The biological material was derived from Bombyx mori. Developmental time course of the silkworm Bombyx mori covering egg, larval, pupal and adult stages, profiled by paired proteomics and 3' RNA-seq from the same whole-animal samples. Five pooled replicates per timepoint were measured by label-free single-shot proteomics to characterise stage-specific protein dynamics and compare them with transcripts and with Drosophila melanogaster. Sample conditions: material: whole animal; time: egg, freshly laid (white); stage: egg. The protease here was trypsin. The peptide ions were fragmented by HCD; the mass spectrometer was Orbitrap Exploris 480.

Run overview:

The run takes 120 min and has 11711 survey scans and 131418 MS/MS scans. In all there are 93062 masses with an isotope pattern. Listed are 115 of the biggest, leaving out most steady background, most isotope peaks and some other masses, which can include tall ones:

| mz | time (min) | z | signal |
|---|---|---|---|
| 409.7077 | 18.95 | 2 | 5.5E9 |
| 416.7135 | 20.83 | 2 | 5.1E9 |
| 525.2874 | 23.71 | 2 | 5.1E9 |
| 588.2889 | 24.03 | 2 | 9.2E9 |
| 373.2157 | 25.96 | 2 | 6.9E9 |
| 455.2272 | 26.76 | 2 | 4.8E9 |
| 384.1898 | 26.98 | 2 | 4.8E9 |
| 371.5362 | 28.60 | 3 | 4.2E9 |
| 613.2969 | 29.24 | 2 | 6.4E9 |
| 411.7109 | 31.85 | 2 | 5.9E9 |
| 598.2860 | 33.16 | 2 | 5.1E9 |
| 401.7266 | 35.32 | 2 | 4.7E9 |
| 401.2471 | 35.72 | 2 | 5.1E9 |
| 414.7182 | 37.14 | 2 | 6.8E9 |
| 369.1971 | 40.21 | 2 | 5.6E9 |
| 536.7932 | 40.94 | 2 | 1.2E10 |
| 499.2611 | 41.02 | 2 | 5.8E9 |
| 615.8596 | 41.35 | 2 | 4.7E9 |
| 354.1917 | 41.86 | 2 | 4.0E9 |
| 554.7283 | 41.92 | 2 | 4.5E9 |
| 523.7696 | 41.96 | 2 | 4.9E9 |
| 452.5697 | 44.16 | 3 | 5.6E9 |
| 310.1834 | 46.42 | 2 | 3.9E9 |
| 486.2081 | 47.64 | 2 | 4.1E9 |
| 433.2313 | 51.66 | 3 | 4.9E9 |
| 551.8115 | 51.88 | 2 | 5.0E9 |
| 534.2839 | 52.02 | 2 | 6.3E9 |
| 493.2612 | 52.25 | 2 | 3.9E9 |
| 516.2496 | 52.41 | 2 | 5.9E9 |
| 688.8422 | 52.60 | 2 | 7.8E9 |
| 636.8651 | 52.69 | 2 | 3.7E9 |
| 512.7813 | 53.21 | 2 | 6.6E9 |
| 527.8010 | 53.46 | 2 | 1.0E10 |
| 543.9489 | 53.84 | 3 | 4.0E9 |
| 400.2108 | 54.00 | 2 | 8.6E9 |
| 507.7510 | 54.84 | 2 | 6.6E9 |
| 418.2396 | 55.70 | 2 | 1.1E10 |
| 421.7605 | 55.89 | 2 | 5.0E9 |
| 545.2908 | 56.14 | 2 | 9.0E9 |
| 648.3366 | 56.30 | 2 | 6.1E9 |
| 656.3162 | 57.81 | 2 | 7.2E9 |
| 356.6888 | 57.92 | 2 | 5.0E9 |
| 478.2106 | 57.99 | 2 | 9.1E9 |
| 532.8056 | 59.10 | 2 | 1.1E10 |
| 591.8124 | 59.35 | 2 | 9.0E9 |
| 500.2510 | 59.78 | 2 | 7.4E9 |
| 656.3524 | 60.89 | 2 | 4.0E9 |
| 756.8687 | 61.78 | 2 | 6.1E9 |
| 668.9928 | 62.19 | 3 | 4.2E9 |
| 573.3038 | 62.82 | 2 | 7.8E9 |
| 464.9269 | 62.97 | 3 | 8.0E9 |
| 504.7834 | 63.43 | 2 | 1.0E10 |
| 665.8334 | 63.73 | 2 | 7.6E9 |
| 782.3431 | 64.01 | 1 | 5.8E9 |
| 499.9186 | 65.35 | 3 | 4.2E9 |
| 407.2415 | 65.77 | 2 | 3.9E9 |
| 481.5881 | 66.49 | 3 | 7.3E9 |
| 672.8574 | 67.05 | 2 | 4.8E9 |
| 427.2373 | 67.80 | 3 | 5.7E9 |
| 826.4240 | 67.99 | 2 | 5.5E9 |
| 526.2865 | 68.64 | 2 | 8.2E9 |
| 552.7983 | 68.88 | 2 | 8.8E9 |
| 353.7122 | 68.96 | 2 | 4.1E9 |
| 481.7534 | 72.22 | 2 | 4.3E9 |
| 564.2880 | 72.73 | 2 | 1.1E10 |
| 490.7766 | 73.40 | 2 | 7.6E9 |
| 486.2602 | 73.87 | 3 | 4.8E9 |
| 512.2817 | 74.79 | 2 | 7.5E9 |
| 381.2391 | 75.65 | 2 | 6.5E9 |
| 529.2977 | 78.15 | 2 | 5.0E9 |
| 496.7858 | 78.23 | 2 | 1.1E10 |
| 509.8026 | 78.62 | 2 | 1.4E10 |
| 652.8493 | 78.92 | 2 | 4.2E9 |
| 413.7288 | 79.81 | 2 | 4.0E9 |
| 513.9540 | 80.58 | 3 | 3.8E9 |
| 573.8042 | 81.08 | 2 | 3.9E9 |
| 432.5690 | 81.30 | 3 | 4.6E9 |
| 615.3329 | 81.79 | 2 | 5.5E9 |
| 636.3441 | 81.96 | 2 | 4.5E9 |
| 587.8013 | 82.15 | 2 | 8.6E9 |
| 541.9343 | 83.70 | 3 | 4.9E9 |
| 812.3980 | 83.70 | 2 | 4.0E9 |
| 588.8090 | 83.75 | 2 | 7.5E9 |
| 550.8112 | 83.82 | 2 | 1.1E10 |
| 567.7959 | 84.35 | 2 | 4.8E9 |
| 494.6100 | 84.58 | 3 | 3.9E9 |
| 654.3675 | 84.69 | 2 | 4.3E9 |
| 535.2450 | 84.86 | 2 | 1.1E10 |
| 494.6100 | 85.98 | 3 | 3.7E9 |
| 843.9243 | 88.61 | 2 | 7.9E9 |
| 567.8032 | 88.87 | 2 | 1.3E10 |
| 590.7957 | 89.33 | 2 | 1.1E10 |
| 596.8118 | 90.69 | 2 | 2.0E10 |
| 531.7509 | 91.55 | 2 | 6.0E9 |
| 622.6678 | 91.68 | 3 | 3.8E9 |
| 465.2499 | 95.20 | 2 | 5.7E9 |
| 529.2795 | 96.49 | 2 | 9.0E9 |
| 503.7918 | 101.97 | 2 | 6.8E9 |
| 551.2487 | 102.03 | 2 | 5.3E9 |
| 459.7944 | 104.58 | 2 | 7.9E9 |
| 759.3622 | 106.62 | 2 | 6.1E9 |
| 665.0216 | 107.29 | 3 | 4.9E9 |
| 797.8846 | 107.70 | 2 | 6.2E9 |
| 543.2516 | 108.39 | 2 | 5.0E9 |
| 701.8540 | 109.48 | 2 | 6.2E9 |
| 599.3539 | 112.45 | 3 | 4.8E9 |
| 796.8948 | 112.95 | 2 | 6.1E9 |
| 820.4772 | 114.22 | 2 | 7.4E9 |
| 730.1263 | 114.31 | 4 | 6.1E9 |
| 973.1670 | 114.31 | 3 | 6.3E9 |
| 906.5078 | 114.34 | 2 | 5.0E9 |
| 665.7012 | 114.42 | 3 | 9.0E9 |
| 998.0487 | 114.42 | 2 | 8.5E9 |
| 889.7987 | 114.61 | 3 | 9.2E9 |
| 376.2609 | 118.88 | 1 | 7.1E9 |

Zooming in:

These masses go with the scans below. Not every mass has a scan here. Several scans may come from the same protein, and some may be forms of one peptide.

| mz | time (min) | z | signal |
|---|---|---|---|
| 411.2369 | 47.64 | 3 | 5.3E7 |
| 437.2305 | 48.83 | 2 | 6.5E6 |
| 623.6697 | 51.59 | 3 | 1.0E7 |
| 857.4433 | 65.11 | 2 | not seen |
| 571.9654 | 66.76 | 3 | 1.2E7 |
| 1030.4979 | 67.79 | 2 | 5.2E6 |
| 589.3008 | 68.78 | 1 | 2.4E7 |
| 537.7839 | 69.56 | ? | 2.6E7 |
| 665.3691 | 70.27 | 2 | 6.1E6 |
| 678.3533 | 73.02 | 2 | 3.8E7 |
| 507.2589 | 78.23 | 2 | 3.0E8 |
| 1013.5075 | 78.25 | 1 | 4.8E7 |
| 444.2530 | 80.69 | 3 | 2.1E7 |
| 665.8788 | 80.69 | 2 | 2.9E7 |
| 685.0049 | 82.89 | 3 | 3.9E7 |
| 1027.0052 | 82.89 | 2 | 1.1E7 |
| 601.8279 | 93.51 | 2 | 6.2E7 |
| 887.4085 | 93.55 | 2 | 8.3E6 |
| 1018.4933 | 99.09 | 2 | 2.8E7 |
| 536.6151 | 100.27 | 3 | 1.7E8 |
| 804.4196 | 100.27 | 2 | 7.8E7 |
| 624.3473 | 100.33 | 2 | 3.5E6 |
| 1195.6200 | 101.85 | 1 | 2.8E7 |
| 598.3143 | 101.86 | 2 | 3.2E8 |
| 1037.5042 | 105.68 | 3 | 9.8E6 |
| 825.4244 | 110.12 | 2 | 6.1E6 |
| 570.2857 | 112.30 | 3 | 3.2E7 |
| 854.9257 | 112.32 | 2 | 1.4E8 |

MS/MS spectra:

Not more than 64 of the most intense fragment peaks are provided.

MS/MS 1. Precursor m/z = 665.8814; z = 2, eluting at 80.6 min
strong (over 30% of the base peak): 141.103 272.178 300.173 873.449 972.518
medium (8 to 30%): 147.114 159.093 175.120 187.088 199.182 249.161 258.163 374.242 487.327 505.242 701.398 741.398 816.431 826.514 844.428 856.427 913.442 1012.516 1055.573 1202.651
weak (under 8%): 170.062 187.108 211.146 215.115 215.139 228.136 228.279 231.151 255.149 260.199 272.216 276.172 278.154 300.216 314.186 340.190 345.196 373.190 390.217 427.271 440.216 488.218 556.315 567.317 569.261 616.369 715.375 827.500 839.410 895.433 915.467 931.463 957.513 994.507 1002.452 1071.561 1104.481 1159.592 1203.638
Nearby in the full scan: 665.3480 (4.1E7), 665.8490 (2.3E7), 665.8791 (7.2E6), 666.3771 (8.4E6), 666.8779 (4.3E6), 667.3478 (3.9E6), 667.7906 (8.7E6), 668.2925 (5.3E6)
Peptide call: KFNDPIEINLK
Confidence in the match: highly likely, 90%
Labelled peaks:
mz,ion
147.114,y1
260.199,y2
374.242,y3
487.327,y4
616.369,y5
826.514,y7
1055.573,y9
1202.651,y10
276.172,b2
390.217,b3
505.242,b4
715.375,b6
844.428,b7
957.513,b8
1071.561,b9
300.173,y5-NH3 2+
258.163,b2-H2O
373.190,b3-NH3
488.218,b4-NH3
816.431,a7
340.190,internal PIE
440.216,internal NDPI
567.317,internal PIEIN

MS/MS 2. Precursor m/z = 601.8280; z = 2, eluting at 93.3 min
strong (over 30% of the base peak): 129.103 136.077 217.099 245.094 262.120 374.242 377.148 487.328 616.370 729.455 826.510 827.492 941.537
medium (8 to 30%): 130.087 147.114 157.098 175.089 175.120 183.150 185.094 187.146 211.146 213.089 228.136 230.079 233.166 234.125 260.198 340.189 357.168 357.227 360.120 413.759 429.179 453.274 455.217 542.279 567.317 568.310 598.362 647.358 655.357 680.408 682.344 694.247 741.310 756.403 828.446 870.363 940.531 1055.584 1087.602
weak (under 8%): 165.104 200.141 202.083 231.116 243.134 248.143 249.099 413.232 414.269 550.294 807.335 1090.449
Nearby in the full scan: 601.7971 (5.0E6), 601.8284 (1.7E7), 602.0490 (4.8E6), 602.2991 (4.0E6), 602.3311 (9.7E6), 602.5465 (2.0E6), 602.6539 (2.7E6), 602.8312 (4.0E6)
Compared with scan 1, this peptide measures about 128.11 Da lighter. Shared peaks include that scan's y1, y2, y3, y4, y5, y7 and y9.
Peptide call: FNDPIEINLK
Confidence in the match: almost certain, 99%
Labelled peaks:
mz,ion
147.114,y1
260.198,y2
374.242,y3
487.328,y4
616.370,y5
729.455,y6
826.510,y7
413.759,y7 2+
941.537,y8
1055.584,y9
262.120,b2
377.148,b3
129.103,y1-H2O
130.087,y1-NH3
598.362,y5-H2O
245.094,b2-NH3
360.120,b3-NH3
234.125,a2
183.150,internal PI-CO
185.094,internal DP-CO
200.141,internal IN-CO
202.083,internal ND-CO
211.146,internal PI
213.089,internal DP
228.136,internal IN
230.079,internal ND
243.134,internal IE
340.189,internal PIE
453.274,internal PIEI
455.217,internal DPIE
567.317,internal PIEIN
Probably co-isolated: VTSHSNDEYGVQFIATIEHTR (4+, m/z 601.80): y1 175.120, y3 413.232, y5 655.357, y6 756.403, b8 870.363, y8 940.531, y9 1087.602, b10 1090.449

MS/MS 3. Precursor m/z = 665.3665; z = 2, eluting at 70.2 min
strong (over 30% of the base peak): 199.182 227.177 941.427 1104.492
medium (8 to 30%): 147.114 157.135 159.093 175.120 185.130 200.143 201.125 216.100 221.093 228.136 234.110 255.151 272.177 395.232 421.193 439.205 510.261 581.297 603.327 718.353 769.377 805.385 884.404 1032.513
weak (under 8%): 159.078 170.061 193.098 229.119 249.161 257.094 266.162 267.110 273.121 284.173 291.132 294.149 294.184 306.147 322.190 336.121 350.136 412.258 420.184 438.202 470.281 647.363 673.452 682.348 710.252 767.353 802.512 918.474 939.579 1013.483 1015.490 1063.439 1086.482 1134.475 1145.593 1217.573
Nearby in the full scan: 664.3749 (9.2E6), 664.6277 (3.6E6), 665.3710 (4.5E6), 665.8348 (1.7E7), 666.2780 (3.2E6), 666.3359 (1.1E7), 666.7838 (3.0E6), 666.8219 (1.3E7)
Peptide call: AIINISDNTNVR
Confidence in the match: almost certain, 99%
Labelled peaks:
mz,ion
175.120,y1
603.327,y5
718.353,y6
805.385,y7
918.474,y8
1032.513,y9
1145.593,y10
185.130,b2
412.258,b4
1015.490,y9-NH3
395.232,b4-NH3
157.135,a2
Probably co-isolated: IIYGDSTADTFK (2+, m/z 665.83): y1 147.114, b2 227.177, y2 294.184, y4 510.261, y5 581.297, y6 682.348, y7 769.377, y8 884.404, y9 941.427, y10 1104.492, y11 1217.573

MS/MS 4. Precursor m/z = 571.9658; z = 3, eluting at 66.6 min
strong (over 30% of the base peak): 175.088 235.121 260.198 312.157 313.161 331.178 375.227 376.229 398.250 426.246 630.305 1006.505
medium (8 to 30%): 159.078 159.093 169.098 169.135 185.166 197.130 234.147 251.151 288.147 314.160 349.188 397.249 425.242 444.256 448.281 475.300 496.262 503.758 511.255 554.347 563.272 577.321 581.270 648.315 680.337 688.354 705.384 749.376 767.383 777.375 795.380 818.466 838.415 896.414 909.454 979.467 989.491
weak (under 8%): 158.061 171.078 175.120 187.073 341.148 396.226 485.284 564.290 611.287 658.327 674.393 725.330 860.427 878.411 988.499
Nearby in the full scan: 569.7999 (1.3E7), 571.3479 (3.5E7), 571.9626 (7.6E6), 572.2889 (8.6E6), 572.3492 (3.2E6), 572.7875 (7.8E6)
Peptide call: LHTNN(+0.98)VSELQETISK
Confidence in the match: about even, 55%
Alternative assignments: LHTN(+0.98)NVSELQETISK, less likely, 35%
Labelled peaks for the first candidate:
mz,ion
234.147,y2
448.281,y4
577.321,y5
705.384,y6
818.466,y7
251.151,b2
581.270,b5
680.337,b6
767.383,b7
896.414,b8
688.354,y6-NH3
878.411,b8-H2O

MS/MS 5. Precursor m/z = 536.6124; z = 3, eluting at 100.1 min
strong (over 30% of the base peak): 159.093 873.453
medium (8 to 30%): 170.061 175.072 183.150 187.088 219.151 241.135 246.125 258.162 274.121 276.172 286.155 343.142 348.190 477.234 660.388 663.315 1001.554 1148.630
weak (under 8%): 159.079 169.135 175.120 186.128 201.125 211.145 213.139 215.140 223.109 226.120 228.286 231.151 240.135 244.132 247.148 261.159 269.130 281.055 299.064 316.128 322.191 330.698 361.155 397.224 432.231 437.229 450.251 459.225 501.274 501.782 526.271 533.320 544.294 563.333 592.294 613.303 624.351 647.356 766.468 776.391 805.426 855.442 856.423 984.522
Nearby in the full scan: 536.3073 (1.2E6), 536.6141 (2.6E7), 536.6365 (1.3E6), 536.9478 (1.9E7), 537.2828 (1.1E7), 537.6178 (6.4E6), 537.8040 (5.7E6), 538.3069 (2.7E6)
Peptide call: SSWVFKPLWESNK
Confidence in the match: highly likely, 90%
Labelled peaks:
mz,ion
261.159,y2
348.190,y3
477.234,y4
663.315,y5
776.391,y6
873.453,y7
437.229,y7 2+
1001.554,y8
501.274,y8 2+
1148.630,y9
624.351,y10 2+
175.072,b2
361.155,b3
244.132,y2-NH3
459.225,y4-H2O
855.442,y7-H2O
856.423,y7-NH3
984.522,y8-NH3
343.142,b3-H2O
183.150,internal PL-CO
211.145,internal PL
219.151,internal VF-CO
246.125,internal SW-CO
247.148,internal VF
258.162,internal WV-CO
274.121,internal SW
276.172,internal FK
286.155,internal WV
397.224,internal PLW
526.271,internal PLWE
613.303,internal PLWES
159.093,immonium W

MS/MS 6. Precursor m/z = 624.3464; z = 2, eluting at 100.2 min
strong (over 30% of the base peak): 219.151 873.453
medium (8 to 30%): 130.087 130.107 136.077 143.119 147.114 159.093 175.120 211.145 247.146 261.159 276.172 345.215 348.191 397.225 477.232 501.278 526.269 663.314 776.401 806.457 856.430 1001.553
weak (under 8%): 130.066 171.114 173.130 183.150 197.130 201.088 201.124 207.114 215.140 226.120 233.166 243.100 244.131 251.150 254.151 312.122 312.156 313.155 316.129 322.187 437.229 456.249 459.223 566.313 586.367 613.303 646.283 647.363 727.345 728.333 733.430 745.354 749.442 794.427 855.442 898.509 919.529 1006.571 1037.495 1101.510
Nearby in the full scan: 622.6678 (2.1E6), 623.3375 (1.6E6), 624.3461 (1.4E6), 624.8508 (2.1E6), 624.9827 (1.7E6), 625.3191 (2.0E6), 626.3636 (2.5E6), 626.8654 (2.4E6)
Relative to scan 5, the neutral mass is about 360.14 Da lighter. Shared peaks include that scan's y3, y4, y5, y6, y7, y7 2+, y8 and y8 2+.
Peptide call: VFKPLWESNK
Confidence in the match: almost certain, 99%
Labelled peaks:
mz,ion
147.114,y1
261.159,y2
348.191,y3
477.232,y4
663.314,y5
776.401,y6
873.453,y7
437.229,y7 2+
1001.553,y8
501.278,y8 2+
247.146,b2
130.087,y1-NH3
244.131,y2-NH3
459.223,y4-H2O
646.283,y5-NH3
855.442,y7-H2O
856.430,y7-NH3
219.151,a2
183.150,internal PL-CO
211.145,internal PL
276.172,internal FK
316.129,internal WE
397.225,internal PLW
526.269,internal PLWE
613.303,internal PLWES
727.345,internal PLWESN
159.093,immonium W

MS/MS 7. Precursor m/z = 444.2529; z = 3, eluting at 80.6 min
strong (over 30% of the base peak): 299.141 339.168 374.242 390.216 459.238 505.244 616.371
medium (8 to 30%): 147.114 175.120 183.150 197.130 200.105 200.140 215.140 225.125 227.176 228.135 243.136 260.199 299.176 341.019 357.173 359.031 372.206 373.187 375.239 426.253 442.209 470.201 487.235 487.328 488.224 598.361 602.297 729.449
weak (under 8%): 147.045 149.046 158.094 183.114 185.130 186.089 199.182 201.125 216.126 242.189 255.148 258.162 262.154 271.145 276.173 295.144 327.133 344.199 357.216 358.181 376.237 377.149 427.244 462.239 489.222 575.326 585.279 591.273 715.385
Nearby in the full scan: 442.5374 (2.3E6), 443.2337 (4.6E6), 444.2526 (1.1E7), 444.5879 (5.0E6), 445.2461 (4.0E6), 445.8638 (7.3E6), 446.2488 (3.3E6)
Same neutral mass as scan 1, at another charge and at about the same time. The peaks in common include scan 1's b3, b4, b6, y1, y2, y3, y4 and y5.
Peptide call: KFNDPIEINLK
Confidence in the match: almost certain, 99%
Labelled peaks:
mz,ion
147.114,y1
260.199,y2
374.242,y3
487.328,y4
616.371,y5
729.449,y6
276.173,b2
390.216,b3
505.244,b4
602.297,b5
715.385,b6
242.189,y2-H2O
357.216,y3-NH3
598.361,y5-H2O
258.162,b2-H2O
372.206,b3-H2O
373.187,b3-NH3
487.235,b4-H2O
200.140,internal IN-CO
215.140,internal IE-CO
225.125,internal IE-H2O
228.135,internal IN
243.136,internal IE
327.133,internal NDP
377.149,internal FND

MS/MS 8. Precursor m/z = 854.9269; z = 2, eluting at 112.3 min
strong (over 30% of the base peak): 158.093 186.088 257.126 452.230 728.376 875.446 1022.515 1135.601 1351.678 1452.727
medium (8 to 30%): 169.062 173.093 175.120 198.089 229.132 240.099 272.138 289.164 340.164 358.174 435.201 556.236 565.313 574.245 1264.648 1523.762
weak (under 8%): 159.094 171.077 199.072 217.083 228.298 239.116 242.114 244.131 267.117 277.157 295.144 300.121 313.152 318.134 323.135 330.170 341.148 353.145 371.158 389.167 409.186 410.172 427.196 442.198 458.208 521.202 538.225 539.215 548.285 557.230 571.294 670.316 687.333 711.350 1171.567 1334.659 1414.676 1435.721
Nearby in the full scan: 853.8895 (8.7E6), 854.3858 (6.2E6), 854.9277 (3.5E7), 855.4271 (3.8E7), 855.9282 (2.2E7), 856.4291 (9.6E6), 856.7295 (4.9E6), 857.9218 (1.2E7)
Peptide call: NAATSEIFFYIYNR
Confidence in the match: almost certain, 99%
Labelled peaks:
mz,ion
175.120,y1
289.164,y2
452.230,y3
565.313,y4
728.376,y5
875.446,y6
1022.515,y7
1135.601,y8
1264.648,y9
1351.678,y10
1452.727,y11
1523.762,y12
186.088,b2
257.126,b3
358.174,b4
574.245,b6
687.333,b7
272.138,y2-NH3
435.201,y3-NH3
548.285,y4-NH3
711.350,y5-NH3
1334.659,y10-NH3
169.062,b2-NH3
239.116,b3-H2O
240.099,b3-NH3
340.164,b4-H2O
341.148,b4-NH3
427.196,b5-H2O
556.236,b6-H2O
158.093,a2
229.132,a3
173.093,internal AT
199.072,internal SE-H2O
217.083,internal SE
244.131,internal AAT
277.157,internal YI
295.144,internal FF
300.121,internal TSE-H2O
318.134,internal TSE
330.170,internal SEI
389.167,internal ATSE
458.208,internal FFY
571.294,internal IFFY

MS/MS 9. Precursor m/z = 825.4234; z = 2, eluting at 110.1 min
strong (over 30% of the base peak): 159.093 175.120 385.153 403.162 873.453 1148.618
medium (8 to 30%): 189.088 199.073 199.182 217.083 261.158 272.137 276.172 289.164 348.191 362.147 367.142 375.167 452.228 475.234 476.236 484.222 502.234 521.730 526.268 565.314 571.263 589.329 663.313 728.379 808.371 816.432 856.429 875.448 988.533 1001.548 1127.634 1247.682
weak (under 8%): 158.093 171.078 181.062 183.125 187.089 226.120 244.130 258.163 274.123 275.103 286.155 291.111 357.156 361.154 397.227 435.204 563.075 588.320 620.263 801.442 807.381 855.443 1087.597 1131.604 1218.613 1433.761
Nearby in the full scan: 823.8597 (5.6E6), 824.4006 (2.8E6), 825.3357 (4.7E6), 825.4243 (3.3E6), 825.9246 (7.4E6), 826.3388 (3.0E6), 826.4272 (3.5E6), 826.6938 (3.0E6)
Compared with scan 5, the neutral mass is about 42.02 Da heavier. Shared peaks include that scan's y2, y3, y5, y7, y8 and y9. Moved by the same mass: that scan's b2 to 217.083, b3 to 403.162.
Peptide call: (+42.01)-SSWVFKPLWESNK
Confidence in the match: highly likely, 85%
Labelled peaks:
mz,ion
261.158,y2
348.191,y3
663.313,y5
873.453,y7
1001.548,y8
1148.618,y9
1247.682,y10
1433.761,y11
217.083,b2
403.162,b3
502.234,b4
244.130,y2-NH3
855.443,y7-H2O
199.073,b2-H2O
385.153,b3-H2O
484.222,b4-H2O
189.088,a2
375.167,a3
258.163,internal WV-CO
274.123,internal SW
276.172,internal FK
286.155,internal WV
397.227,internal PLW
526.268,internal PLWE
159.093,immonium W

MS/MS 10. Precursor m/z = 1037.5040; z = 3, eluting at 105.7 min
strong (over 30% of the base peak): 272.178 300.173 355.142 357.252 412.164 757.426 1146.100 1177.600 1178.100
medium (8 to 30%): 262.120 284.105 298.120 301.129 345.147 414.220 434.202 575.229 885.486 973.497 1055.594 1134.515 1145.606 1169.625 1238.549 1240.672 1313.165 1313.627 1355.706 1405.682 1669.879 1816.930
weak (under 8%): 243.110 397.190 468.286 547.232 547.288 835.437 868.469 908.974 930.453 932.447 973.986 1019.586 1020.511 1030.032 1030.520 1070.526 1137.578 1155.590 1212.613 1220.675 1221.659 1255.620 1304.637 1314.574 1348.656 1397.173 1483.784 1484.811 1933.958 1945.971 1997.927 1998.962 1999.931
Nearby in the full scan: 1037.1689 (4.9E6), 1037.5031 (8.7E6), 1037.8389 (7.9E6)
Peptide call: IWNADSNSYLEFGEKDANGIQPLIGSDR isolated at M+1
Confidence in the match: highly likely, 95%
Labelled peaks:
mz,ion
434.202,y4
547.288,y5
757.426,y7
885.486,y8
1055.594,y10
1169.625,y11
1240.672,y12
1355.706,y13
1483.784,y14
1669.879,y16
835.437,y16 2+
1816.930,y17
908.974,y17 2+
1945.971,y18
973.497,y18 2+
1030.032,y19 2+
1255.620,y23 2+
1348.656,y25 2+
1405.682,y26 2+
300.173,b2
414.220,b3
868.469,y8-NH3
1304.637,y24-NH3 2+
1397.173,y26-NH3 2+
397.190,b3-NH3
272.178,a2
243.110,internal ANG
468.286,internal PLIGS

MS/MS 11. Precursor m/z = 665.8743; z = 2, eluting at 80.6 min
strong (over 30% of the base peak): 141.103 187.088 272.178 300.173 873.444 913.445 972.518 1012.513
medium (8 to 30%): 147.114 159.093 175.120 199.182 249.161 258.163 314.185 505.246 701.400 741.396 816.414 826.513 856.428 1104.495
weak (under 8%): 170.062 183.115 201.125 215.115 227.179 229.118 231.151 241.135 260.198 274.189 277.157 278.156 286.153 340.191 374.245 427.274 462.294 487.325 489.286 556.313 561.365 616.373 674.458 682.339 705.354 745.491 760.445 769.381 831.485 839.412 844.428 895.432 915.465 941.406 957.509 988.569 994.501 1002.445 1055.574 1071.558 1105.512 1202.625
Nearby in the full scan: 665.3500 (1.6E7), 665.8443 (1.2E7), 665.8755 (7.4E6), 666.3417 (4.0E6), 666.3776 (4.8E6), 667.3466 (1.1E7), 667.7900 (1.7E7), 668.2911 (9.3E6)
Same neutral mass as scan 7, in a different charge state and at about the same time. Recurring here: that scan's b4, y1, y2, y3, y4 and y5.
Peptide call: KFNDPIEINLK
Confidence in the match: almost certain, 99%
Labelled peaks:
mz,ion
147.114,y1
260.198,y2
374.245,y3
487.325,y4
616.373,y5
826.513,y7
1055.574,y9
505.246,b4
844.428,b7
957.509,b8
1071.558,b9
300.173,y5-NH3 2+
258.163,b2-H2O
340.191,internal PIE

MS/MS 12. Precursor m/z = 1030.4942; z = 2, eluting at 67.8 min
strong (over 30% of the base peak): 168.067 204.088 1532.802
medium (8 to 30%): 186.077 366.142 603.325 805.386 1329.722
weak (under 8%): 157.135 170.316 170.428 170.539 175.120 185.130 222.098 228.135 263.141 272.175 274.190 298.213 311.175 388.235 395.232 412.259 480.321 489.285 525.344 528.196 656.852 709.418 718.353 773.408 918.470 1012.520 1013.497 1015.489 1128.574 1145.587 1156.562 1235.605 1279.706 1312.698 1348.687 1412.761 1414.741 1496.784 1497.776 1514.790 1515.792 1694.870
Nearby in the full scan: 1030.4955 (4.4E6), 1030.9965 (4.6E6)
Peptide call: AIIN(+730.26)ISDNTNVR
Confidence in the match: highly likely, 90%
Labelled peaks:
mz,ion
175.120,y1
274.190,y2
388.235,y3
489.285,y4
603.325,y5
718.353,y6
805.386,y7
918.470,y8
185.130,b2
298.213,b3
412.259,b4
525.344,b5
1015.489,y9-NH3
1128.574,y10-NH3
395.232,b4-NH3
157.135,a2
168.067,oxonium HexNAc-2H2O
186.077,oxonium HexNAc-H2O
204.088,oxonium HexNAc
366.142,oxonium HexHexNAc
528.196,oxonium Hex2HexNAc
1329.722,Y0
1532.802,Y1
228.135,internal IN

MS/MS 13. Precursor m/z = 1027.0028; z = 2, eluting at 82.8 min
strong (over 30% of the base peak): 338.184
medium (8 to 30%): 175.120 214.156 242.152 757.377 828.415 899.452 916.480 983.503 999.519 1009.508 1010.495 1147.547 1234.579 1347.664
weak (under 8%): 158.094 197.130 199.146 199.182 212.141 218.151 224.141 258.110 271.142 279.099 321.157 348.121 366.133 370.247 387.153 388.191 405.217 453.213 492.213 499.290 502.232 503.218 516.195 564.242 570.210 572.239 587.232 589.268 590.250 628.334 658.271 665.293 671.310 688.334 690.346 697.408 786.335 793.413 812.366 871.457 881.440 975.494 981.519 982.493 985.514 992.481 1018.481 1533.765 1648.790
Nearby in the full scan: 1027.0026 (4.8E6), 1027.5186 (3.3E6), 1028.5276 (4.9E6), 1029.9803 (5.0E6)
Peptide call: QLYDSVISGDYDHAASIAK
Confidence in the match: almost certain, 99%
Labelled peaks:
mz,ion
218.151,y2
697.408,y7
975.494,y9
1147.547,y11
1234.579,y12
1347.664,y13
1533.765,y15
1648.790,y16
242.152,b2
405.217,b3
224.141,b2-H2O
388.191,b3-NH3
502.232,b4-H2O
503.218,b4-NH3
589.268,b5-H2O
590.250,b5-NH3
688.334,b6-H2O
214.156,a2
348.121,internal YDS-H2O
366.133,internal YDS

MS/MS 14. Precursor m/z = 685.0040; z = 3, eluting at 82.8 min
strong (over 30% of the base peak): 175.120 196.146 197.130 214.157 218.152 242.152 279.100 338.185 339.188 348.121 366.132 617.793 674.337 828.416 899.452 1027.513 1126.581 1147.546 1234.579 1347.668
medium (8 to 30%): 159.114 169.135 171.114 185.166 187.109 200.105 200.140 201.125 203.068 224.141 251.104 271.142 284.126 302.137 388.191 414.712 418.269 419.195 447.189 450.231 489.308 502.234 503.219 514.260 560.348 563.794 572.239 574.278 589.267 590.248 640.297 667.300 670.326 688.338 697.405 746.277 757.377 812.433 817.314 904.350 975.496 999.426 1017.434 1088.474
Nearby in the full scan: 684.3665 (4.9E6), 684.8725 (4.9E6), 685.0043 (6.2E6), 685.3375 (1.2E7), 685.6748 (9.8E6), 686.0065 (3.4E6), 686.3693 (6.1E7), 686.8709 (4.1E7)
Same neutral mass as scan 13, in a different charge state and at about the same time. Shared peaks include that scan's b2, y2, y7, y9, y11, y12 and y13.
Peptide call: QLYDSVISGDYDHAASIAK
Confidence in the match: almost certain, 99%
Labelled peaks:
mz,ion
218.152,y2
418.269,y4
489.308,y5
560.348,y6
697.405,y7
812.433,y8
975.496,y9
1147.546,y11
574.278,y11 2+
1234.579,y12
617.793,y12 2+
1347.668,y13
674.337,y13 2+
242.152,b2
200.140,y2-H2O
201.125,y2-NH3
224.141,b2-H2O
388.191,b3-NH3
502.234,b4-H2O
503.219,b4-NH3
589.267,b5-H2O
590.248,b5-NH3
688.338,b6-H2O
214.157,a2
284.126,internal DSV-H2O
302.137,internal DSV
348.121,internal YDS-H2O
366.132,internal YDS

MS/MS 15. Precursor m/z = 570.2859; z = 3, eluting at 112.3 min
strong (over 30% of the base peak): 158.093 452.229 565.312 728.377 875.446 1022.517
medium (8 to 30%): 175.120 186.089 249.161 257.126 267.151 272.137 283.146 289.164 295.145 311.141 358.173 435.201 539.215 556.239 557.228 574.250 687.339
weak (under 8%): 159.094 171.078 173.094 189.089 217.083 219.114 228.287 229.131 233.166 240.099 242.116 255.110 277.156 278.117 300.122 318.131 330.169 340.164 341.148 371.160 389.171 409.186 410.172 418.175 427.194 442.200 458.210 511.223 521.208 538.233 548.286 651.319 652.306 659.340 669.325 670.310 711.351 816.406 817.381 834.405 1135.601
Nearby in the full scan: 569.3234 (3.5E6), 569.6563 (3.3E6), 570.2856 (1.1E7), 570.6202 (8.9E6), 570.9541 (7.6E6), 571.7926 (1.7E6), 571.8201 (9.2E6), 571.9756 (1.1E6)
The same neutral mass as scan 8, at another charge and at about the same time. The peaks in common include scan 8's y1, y2, y3, y4, y5, y6, y7 and y8.
Peptide call: NAATSEIFFYIYNR
Confidence in the match: almost certain, 99%
Labelled peaks:
mz,ion
175.120,y1
289.164,y2
452.229,y3
565.312,y4
728.377,y5
875.446,y6
1022.517,y7
1135.601,y8
186.089,b2
257.126,b3
358.173,b4
574.250,b6
687.339,b7
834.405,b8
272.137,y2-NH3
435.201,y3-NH3
548.286,y4-NH3
711.351,y5-NH3
240.099,b3-NH3
340.164,b4-H2O
341.148,b4-NH3
427.194,b5-H2O
556.239,b6-H2O
557.228,b6-NH3
669.325,b7-H2O
670.310,b7-NH3
817.381,b8-NH3
158.093,a2
229.131,a3
659.340,a7
171.078,internal TS-H2O
173.094,internal AT
189.089,internal TS
217.083,internal SE
249.161,internal YI-CO
267.151,internal FF-CO
277.156,internal YI
278.117,internal YN
283.146,internal FY-CO
295.145,internal FF
300.122,internal TSE-H2O
311.141,internal FY
318.131,internal TSE
330.169,internal SEI
389.171,internal ATSE
458.210,internal FFY

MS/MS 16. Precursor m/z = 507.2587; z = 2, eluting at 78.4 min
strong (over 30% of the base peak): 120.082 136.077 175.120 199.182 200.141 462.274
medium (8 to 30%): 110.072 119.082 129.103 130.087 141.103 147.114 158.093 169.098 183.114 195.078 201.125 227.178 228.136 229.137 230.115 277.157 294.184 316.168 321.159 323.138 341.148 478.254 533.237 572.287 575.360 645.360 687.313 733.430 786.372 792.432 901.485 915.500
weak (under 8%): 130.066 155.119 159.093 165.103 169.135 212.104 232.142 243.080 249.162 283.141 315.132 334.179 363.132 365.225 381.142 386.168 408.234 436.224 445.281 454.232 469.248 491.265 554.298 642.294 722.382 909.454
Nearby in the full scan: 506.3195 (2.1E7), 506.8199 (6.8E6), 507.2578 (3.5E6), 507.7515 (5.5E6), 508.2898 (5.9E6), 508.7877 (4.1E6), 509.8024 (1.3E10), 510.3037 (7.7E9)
Peptide call: NLVDFSYR
Confidence in the match: almost certain, 98%
Labelled peaks:
mz,ion
175.120,y1
572.287,y4
687.313,y5
228.136,b2
158.093,y1-NH3
321.159,y2-NH3
200.141,a2
120.082,immonium F
136.077,immonium Y

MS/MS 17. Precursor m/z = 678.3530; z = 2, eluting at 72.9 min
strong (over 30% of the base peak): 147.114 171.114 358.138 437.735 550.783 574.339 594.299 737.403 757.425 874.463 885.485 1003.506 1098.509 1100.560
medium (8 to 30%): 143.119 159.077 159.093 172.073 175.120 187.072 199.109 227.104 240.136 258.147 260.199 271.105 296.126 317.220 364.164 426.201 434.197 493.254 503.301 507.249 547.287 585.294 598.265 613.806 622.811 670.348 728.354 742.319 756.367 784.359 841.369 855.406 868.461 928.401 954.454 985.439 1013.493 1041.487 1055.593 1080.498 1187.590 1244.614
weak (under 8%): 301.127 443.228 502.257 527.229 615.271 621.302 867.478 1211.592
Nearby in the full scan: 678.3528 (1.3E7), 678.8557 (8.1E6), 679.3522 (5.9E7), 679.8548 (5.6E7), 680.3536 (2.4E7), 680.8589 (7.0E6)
Peptide call: DANGIQPLIGSDR
Confidence in the match: almost certain, 99%
Labelled peaks:
mz,ion
175.120,y1
547.287,y5
757.425,y7
885.485,y8
1055.593,y10
187.072,b2
358.138,b4
867.478,y8-H2O
868.461,y8-NH3
159.077,a2

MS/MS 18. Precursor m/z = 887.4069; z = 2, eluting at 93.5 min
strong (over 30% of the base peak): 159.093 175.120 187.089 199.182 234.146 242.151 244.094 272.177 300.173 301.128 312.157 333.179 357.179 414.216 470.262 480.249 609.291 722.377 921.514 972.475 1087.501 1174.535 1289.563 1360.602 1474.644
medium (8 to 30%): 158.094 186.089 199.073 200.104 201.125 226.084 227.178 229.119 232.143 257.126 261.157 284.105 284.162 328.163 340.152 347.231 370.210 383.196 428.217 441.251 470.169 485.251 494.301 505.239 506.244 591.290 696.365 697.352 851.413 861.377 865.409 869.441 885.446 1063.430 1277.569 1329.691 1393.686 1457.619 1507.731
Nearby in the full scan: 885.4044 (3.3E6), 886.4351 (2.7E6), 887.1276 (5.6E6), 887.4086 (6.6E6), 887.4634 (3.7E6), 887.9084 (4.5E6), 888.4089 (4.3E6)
Peptide call: IWNADSN(+0.98)SYLEFGEK
Confidence in the match: almost certain, 99%
Labelled peaks:
mz,ion
333.179,y3
480.249,y4
609.291,y5
722.377,y6
885.446,y7
972.475,y8
1087.501,y9
1174.535,y10
1289.563,y11
1360.602,y12
1474.644,y13
300.173,b2
414.216,b3
485.251,b4
1457.619,y13-NH3
272.177,a2
158.094,internal NA-CO
186.089,internal NA
159.093,immonium W

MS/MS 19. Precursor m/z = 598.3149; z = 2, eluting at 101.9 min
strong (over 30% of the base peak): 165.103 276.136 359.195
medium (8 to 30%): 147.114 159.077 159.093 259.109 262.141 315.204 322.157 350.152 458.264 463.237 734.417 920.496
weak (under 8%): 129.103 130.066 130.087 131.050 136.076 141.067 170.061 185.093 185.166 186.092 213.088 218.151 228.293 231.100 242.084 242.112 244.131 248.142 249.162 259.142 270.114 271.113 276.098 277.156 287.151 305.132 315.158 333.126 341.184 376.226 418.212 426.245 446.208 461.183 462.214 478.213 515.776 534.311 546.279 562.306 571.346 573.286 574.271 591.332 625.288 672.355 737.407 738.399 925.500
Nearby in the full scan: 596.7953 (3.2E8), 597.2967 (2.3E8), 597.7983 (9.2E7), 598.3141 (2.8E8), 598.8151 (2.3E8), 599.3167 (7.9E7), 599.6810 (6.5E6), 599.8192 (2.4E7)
Peptide call: FQWYLVPDK
Confidence in the match: almost certain, 99%
Labelled peaks:
mz,ion
147.114,y1
262.141,y2
359.195,y3
458.264,y4
571.346,y5
734.417,y6
920.496,y7
276.136,b2
462.214,b3
625.288,b4
129.103,y1-H2O
130.087,y1-NH3
244.131,y2-H2O
341.184,y3-H2O
515.776,y8-H2O 2+
259.109,b2-NH3
248.142,a2
185.093,internal PD-CO
213.088,internal PD
249.162,internal YL-CO
277.156,internal YL
322.157,internal WY-CO
350.152,internal WY
376.226,internal YLV
463.237,internal WYL
478.213,internal QWY
562.306,internal WYLV
136.076,immonium Y
159.093,immonium W

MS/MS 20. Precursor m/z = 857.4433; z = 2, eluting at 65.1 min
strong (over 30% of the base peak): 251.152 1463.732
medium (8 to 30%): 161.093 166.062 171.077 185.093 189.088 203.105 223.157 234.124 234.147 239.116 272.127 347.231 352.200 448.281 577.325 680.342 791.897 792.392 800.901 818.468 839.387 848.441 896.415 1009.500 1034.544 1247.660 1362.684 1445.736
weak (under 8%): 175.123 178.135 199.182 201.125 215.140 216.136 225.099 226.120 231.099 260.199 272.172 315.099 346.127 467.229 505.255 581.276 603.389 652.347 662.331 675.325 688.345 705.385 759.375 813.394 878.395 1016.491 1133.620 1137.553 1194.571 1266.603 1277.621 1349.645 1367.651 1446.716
Peptide call: LHTN(+0.98)NVSELQETISK
Confidence in the match: almost certain, 98%
Labelled peaks:
mz,ion
234.147,y2
347.231,y3
448.281,y4
577.325,y5
705.385,y6
818.468,y7
1034.544,y9
1133.620,y10
1247.660,y11
1362.684,y12
1463.732,y13
800.901,y14 2+
251.152,b2
352.200,b3
467.229,b4
581.276,b5
680.342,b6
896.415,b8
1009.500,b9
505.255,b9 2+
1137.553,b10
1266.603,b11
1367.651,b12
216.136,y2-H2O
1445.736,y13-H2O
1446.716,y13-NH3
791.897,y14-H2O 2+
792.392,y14-NH3 2+
662.331,b6-H2O
1349.645,b12-H2O
675.325,b12-H2O 2+
223.157,a2
652.347,a6
848.441,parent-H2O 2+
201.125,internal IS
203.105,internal ET-CO
215.140,internal TI
231.099,internal ET
239.116,internal HT

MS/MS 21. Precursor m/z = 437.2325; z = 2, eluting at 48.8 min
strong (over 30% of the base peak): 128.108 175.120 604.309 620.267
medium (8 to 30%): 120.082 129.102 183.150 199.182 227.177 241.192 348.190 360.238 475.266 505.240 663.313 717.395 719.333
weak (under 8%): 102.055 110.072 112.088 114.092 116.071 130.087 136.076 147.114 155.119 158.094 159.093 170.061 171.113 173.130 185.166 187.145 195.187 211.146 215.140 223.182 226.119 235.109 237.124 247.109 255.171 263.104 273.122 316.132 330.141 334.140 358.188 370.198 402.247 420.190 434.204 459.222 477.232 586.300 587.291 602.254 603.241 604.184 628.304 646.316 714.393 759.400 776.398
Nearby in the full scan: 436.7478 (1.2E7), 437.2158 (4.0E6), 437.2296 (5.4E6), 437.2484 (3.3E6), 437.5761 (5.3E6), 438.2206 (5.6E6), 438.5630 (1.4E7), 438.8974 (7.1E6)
Compared with scan 6, this peptide measures about 374.23 Da lighter. Recurring here: scan 6's y1, y3, y4, y5 and y6.
Peptide call: PLWESNK
Confidence in the match: highly likely, 85%
Labelled peaks:
mz,ion
147.114,y1
348.190,y3
477.232,y4
663.313,y5
776.398,y6
211.146,b2
129.102,y1-H2O
130.087,y1-NH3
459.222,y4-H2O
183.150,a2
102.055,immonium E
159.093,immonium W

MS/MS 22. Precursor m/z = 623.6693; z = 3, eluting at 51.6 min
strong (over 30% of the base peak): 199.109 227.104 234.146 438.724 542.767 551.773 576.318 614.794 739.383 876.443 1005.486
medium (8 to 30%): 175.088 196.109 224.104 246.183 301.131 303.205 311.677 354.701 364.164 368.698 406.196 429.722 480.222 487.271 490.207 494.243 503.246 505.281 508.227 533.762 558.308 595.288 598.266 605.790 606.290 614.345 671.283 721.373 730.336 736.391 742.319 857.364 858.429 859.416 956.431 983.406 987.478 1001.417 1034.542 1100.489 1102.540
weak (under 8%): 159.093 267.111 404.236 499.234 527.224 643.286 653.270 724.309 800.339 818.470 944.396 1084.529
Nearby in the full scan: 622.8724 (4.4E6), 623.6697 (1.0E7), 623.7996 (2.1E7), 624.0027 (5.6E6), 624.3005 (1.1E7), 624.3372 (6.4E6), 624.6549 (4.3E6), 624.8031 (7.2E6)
Relative to scan 20, the neutral mass is about 155.11 Da heavier. The peaks in common include that scan's y2, y7 and y9. Shifted by that mass: scan 20's b5 to 736.391 (b6 here).
Peptide call: RLHTNNVSELQETISK
Confidence in the match: highly likely, 90%
Labelled peaks:
mz,ion
234.146,y2
818.470,y7
1034.542,y9
311.677,b5 2+
736.391,b6
368.698,b6 2+
558.308,y10-H2O 2+

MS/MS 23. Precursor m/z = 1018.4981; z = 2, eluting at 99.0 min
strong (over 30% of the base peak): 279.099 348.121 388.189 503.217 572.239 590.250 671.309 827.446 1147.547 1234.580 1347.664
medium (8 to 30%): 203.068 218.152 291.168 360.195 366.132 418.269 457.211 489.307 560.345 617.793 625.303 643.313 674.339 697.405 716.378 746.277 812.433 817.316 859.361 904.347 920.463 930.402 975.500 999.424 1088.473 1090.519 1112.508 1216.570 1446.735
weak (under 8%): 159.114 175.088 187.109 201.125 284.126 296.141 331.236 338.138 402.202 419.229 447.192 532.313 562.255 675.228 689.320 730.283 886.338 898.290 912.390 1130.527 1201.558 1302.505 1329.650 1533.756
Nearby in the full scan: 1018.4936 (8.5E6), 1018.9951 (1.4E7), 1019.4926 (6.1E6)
Against scan 14, the neutral mass is about 17.01 Da lighter. Recurring here: scan 14's y7, y8, y9, y11, y12, y12 2+, y13 and y13 2+.
Peptide call: (-17.03)-QLYDSVISGDYDHAASIAK
Confidence in the match: highly likely, 90%
Labelled peaks:
mz,ion
218.152,y2
331.236,y3
418.269,y4
489.307,y5
560.345,y6
697.405,y7
812.433,y8
975.500,y9
1090.519,y10
1147.547,y11
1234.580,y12
617.793,y12 2+
1347.664,y13
674.339,y13 2+
1446.735,y14
1533.756,y15
388.189,b3
503.217,b4
590.250,b5
689.320,b6
201.125,y2-NH3
1130.527,y11-NH3
1216.570,y12-H2O
1329.650,y13-H2O
572.239,b5-H2O
671.309,b6-H2O
360.195,a3
562.255,a5
159.114,internal SV-CO
187.109,internal SV
203.068,internal DS
279.099,internal YD
348.121,internal YDS-H2O
366.132,internal YDS

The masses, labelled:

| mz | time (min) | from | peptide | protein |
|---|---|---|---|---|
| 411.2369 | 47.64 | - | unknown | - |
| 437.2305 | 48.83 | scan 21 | PLWESNK | 30K protein 24 (H9B457) |
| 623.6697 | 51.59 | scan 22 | RLHTNNVSELQETISK | 30K protein 24 (H9B457) |
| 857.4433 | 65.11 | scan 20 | LHTN(+0.98)NVSELQETISK | 30K protein 24 (H9B457) |
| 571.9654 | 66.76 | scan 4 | LHTNN(+0.98)VSELQETISK (site uncertain) | 30K protein 24 (H9B457) |
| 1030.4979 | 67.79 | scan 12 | AIIN(+730.26)ISDNTNVR | 30K protein 24 (H9B457) |
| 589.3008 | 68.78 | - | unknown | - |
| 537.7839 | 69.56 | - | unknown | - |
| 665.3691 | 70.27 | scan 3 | AIINISDNTNVR | 30K protein 24 (H9B457) |
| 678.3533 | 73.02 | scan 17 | DANGIQPLIGSDR | 30K protein 24 (H9B457) |
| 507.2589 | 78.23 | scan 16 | NLVDFSYR | 30K protein 24 (H9B457) |
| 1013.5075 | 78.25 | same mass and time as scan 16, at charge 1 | NLVDFSYR | 30K protein 24 (H9B457) |
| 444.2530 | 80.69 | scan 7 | KFNDPIEINLK | 30K protein 24 (H9B457) |
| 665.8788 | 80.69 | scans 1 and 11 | KFNDPIEINLK | 30K protein 24 (H9B457) |
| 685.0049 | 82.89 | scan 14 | QLYDSVISGDYDHAASIAK | 30K protein 24 (H9B457) |
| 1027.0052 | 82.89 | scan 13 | QLYDSVISGDYDHAASIAK | 30K protein 24 (H9B457) |
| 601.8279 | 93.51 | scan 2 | FNDPIEINLK | 30K protein 24 (H9B457) |
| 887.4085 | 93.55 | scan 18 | IWNADSN(+0.98)SYLEFGEK | 30K protein 24 (H9B457) |
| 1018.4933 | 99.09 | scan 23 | (-17.03)-QLYDSVISGDYDHAASIAK | 30K protein 24 (H9B457) |
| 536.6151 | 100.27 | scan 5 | SSWVFKPLWESNK | 30K protein 24 (H9B457) |
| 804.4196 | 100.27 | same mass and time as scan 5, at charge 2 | SSWVFKPLWESNK | 30K protein 24 (H9B457) |
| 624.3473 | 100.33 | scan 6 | VFKPLWESNK | 30K protein 24 (H9B457) |
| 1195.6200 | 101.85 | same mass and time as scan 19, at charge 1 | FQWYLVPDK | 30K protein 24 (H9B457) |
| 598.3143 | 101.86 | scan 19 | FQWYLVPDK | 30K protein 24 (H9B457) |
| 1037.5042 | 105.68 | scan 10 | IWNADSNSYLEFGEKDANGIQPLIGSDR isolated at M+1 | 30K protein 24 (H9B457) |
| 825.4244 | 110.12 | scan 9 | (+42.01)-SSWVFKPLWESNK | 30K protein 24 (H9B457) |
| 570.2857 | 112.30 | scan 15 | NAATSEIFFYIYNR | 30K protein 24 (H9B457) |
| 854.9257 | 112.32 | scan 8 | NAATSEIFFYIYNR | 30K protein 24 (H9B457) |

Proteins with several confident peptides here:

- Scans 1, 2, 3, 4, 5, 6, 7, 8, 9, 10, 11, 12, 13, 14, 15, 16, 17, 18, 19, 20, 21, 22 and 23: 15 peptides of 30K protein 24 (101735775, H9B457). These scans cover residues 23-57, 65-72, 119-143, 148-175 and 181-214 of its 244 residues.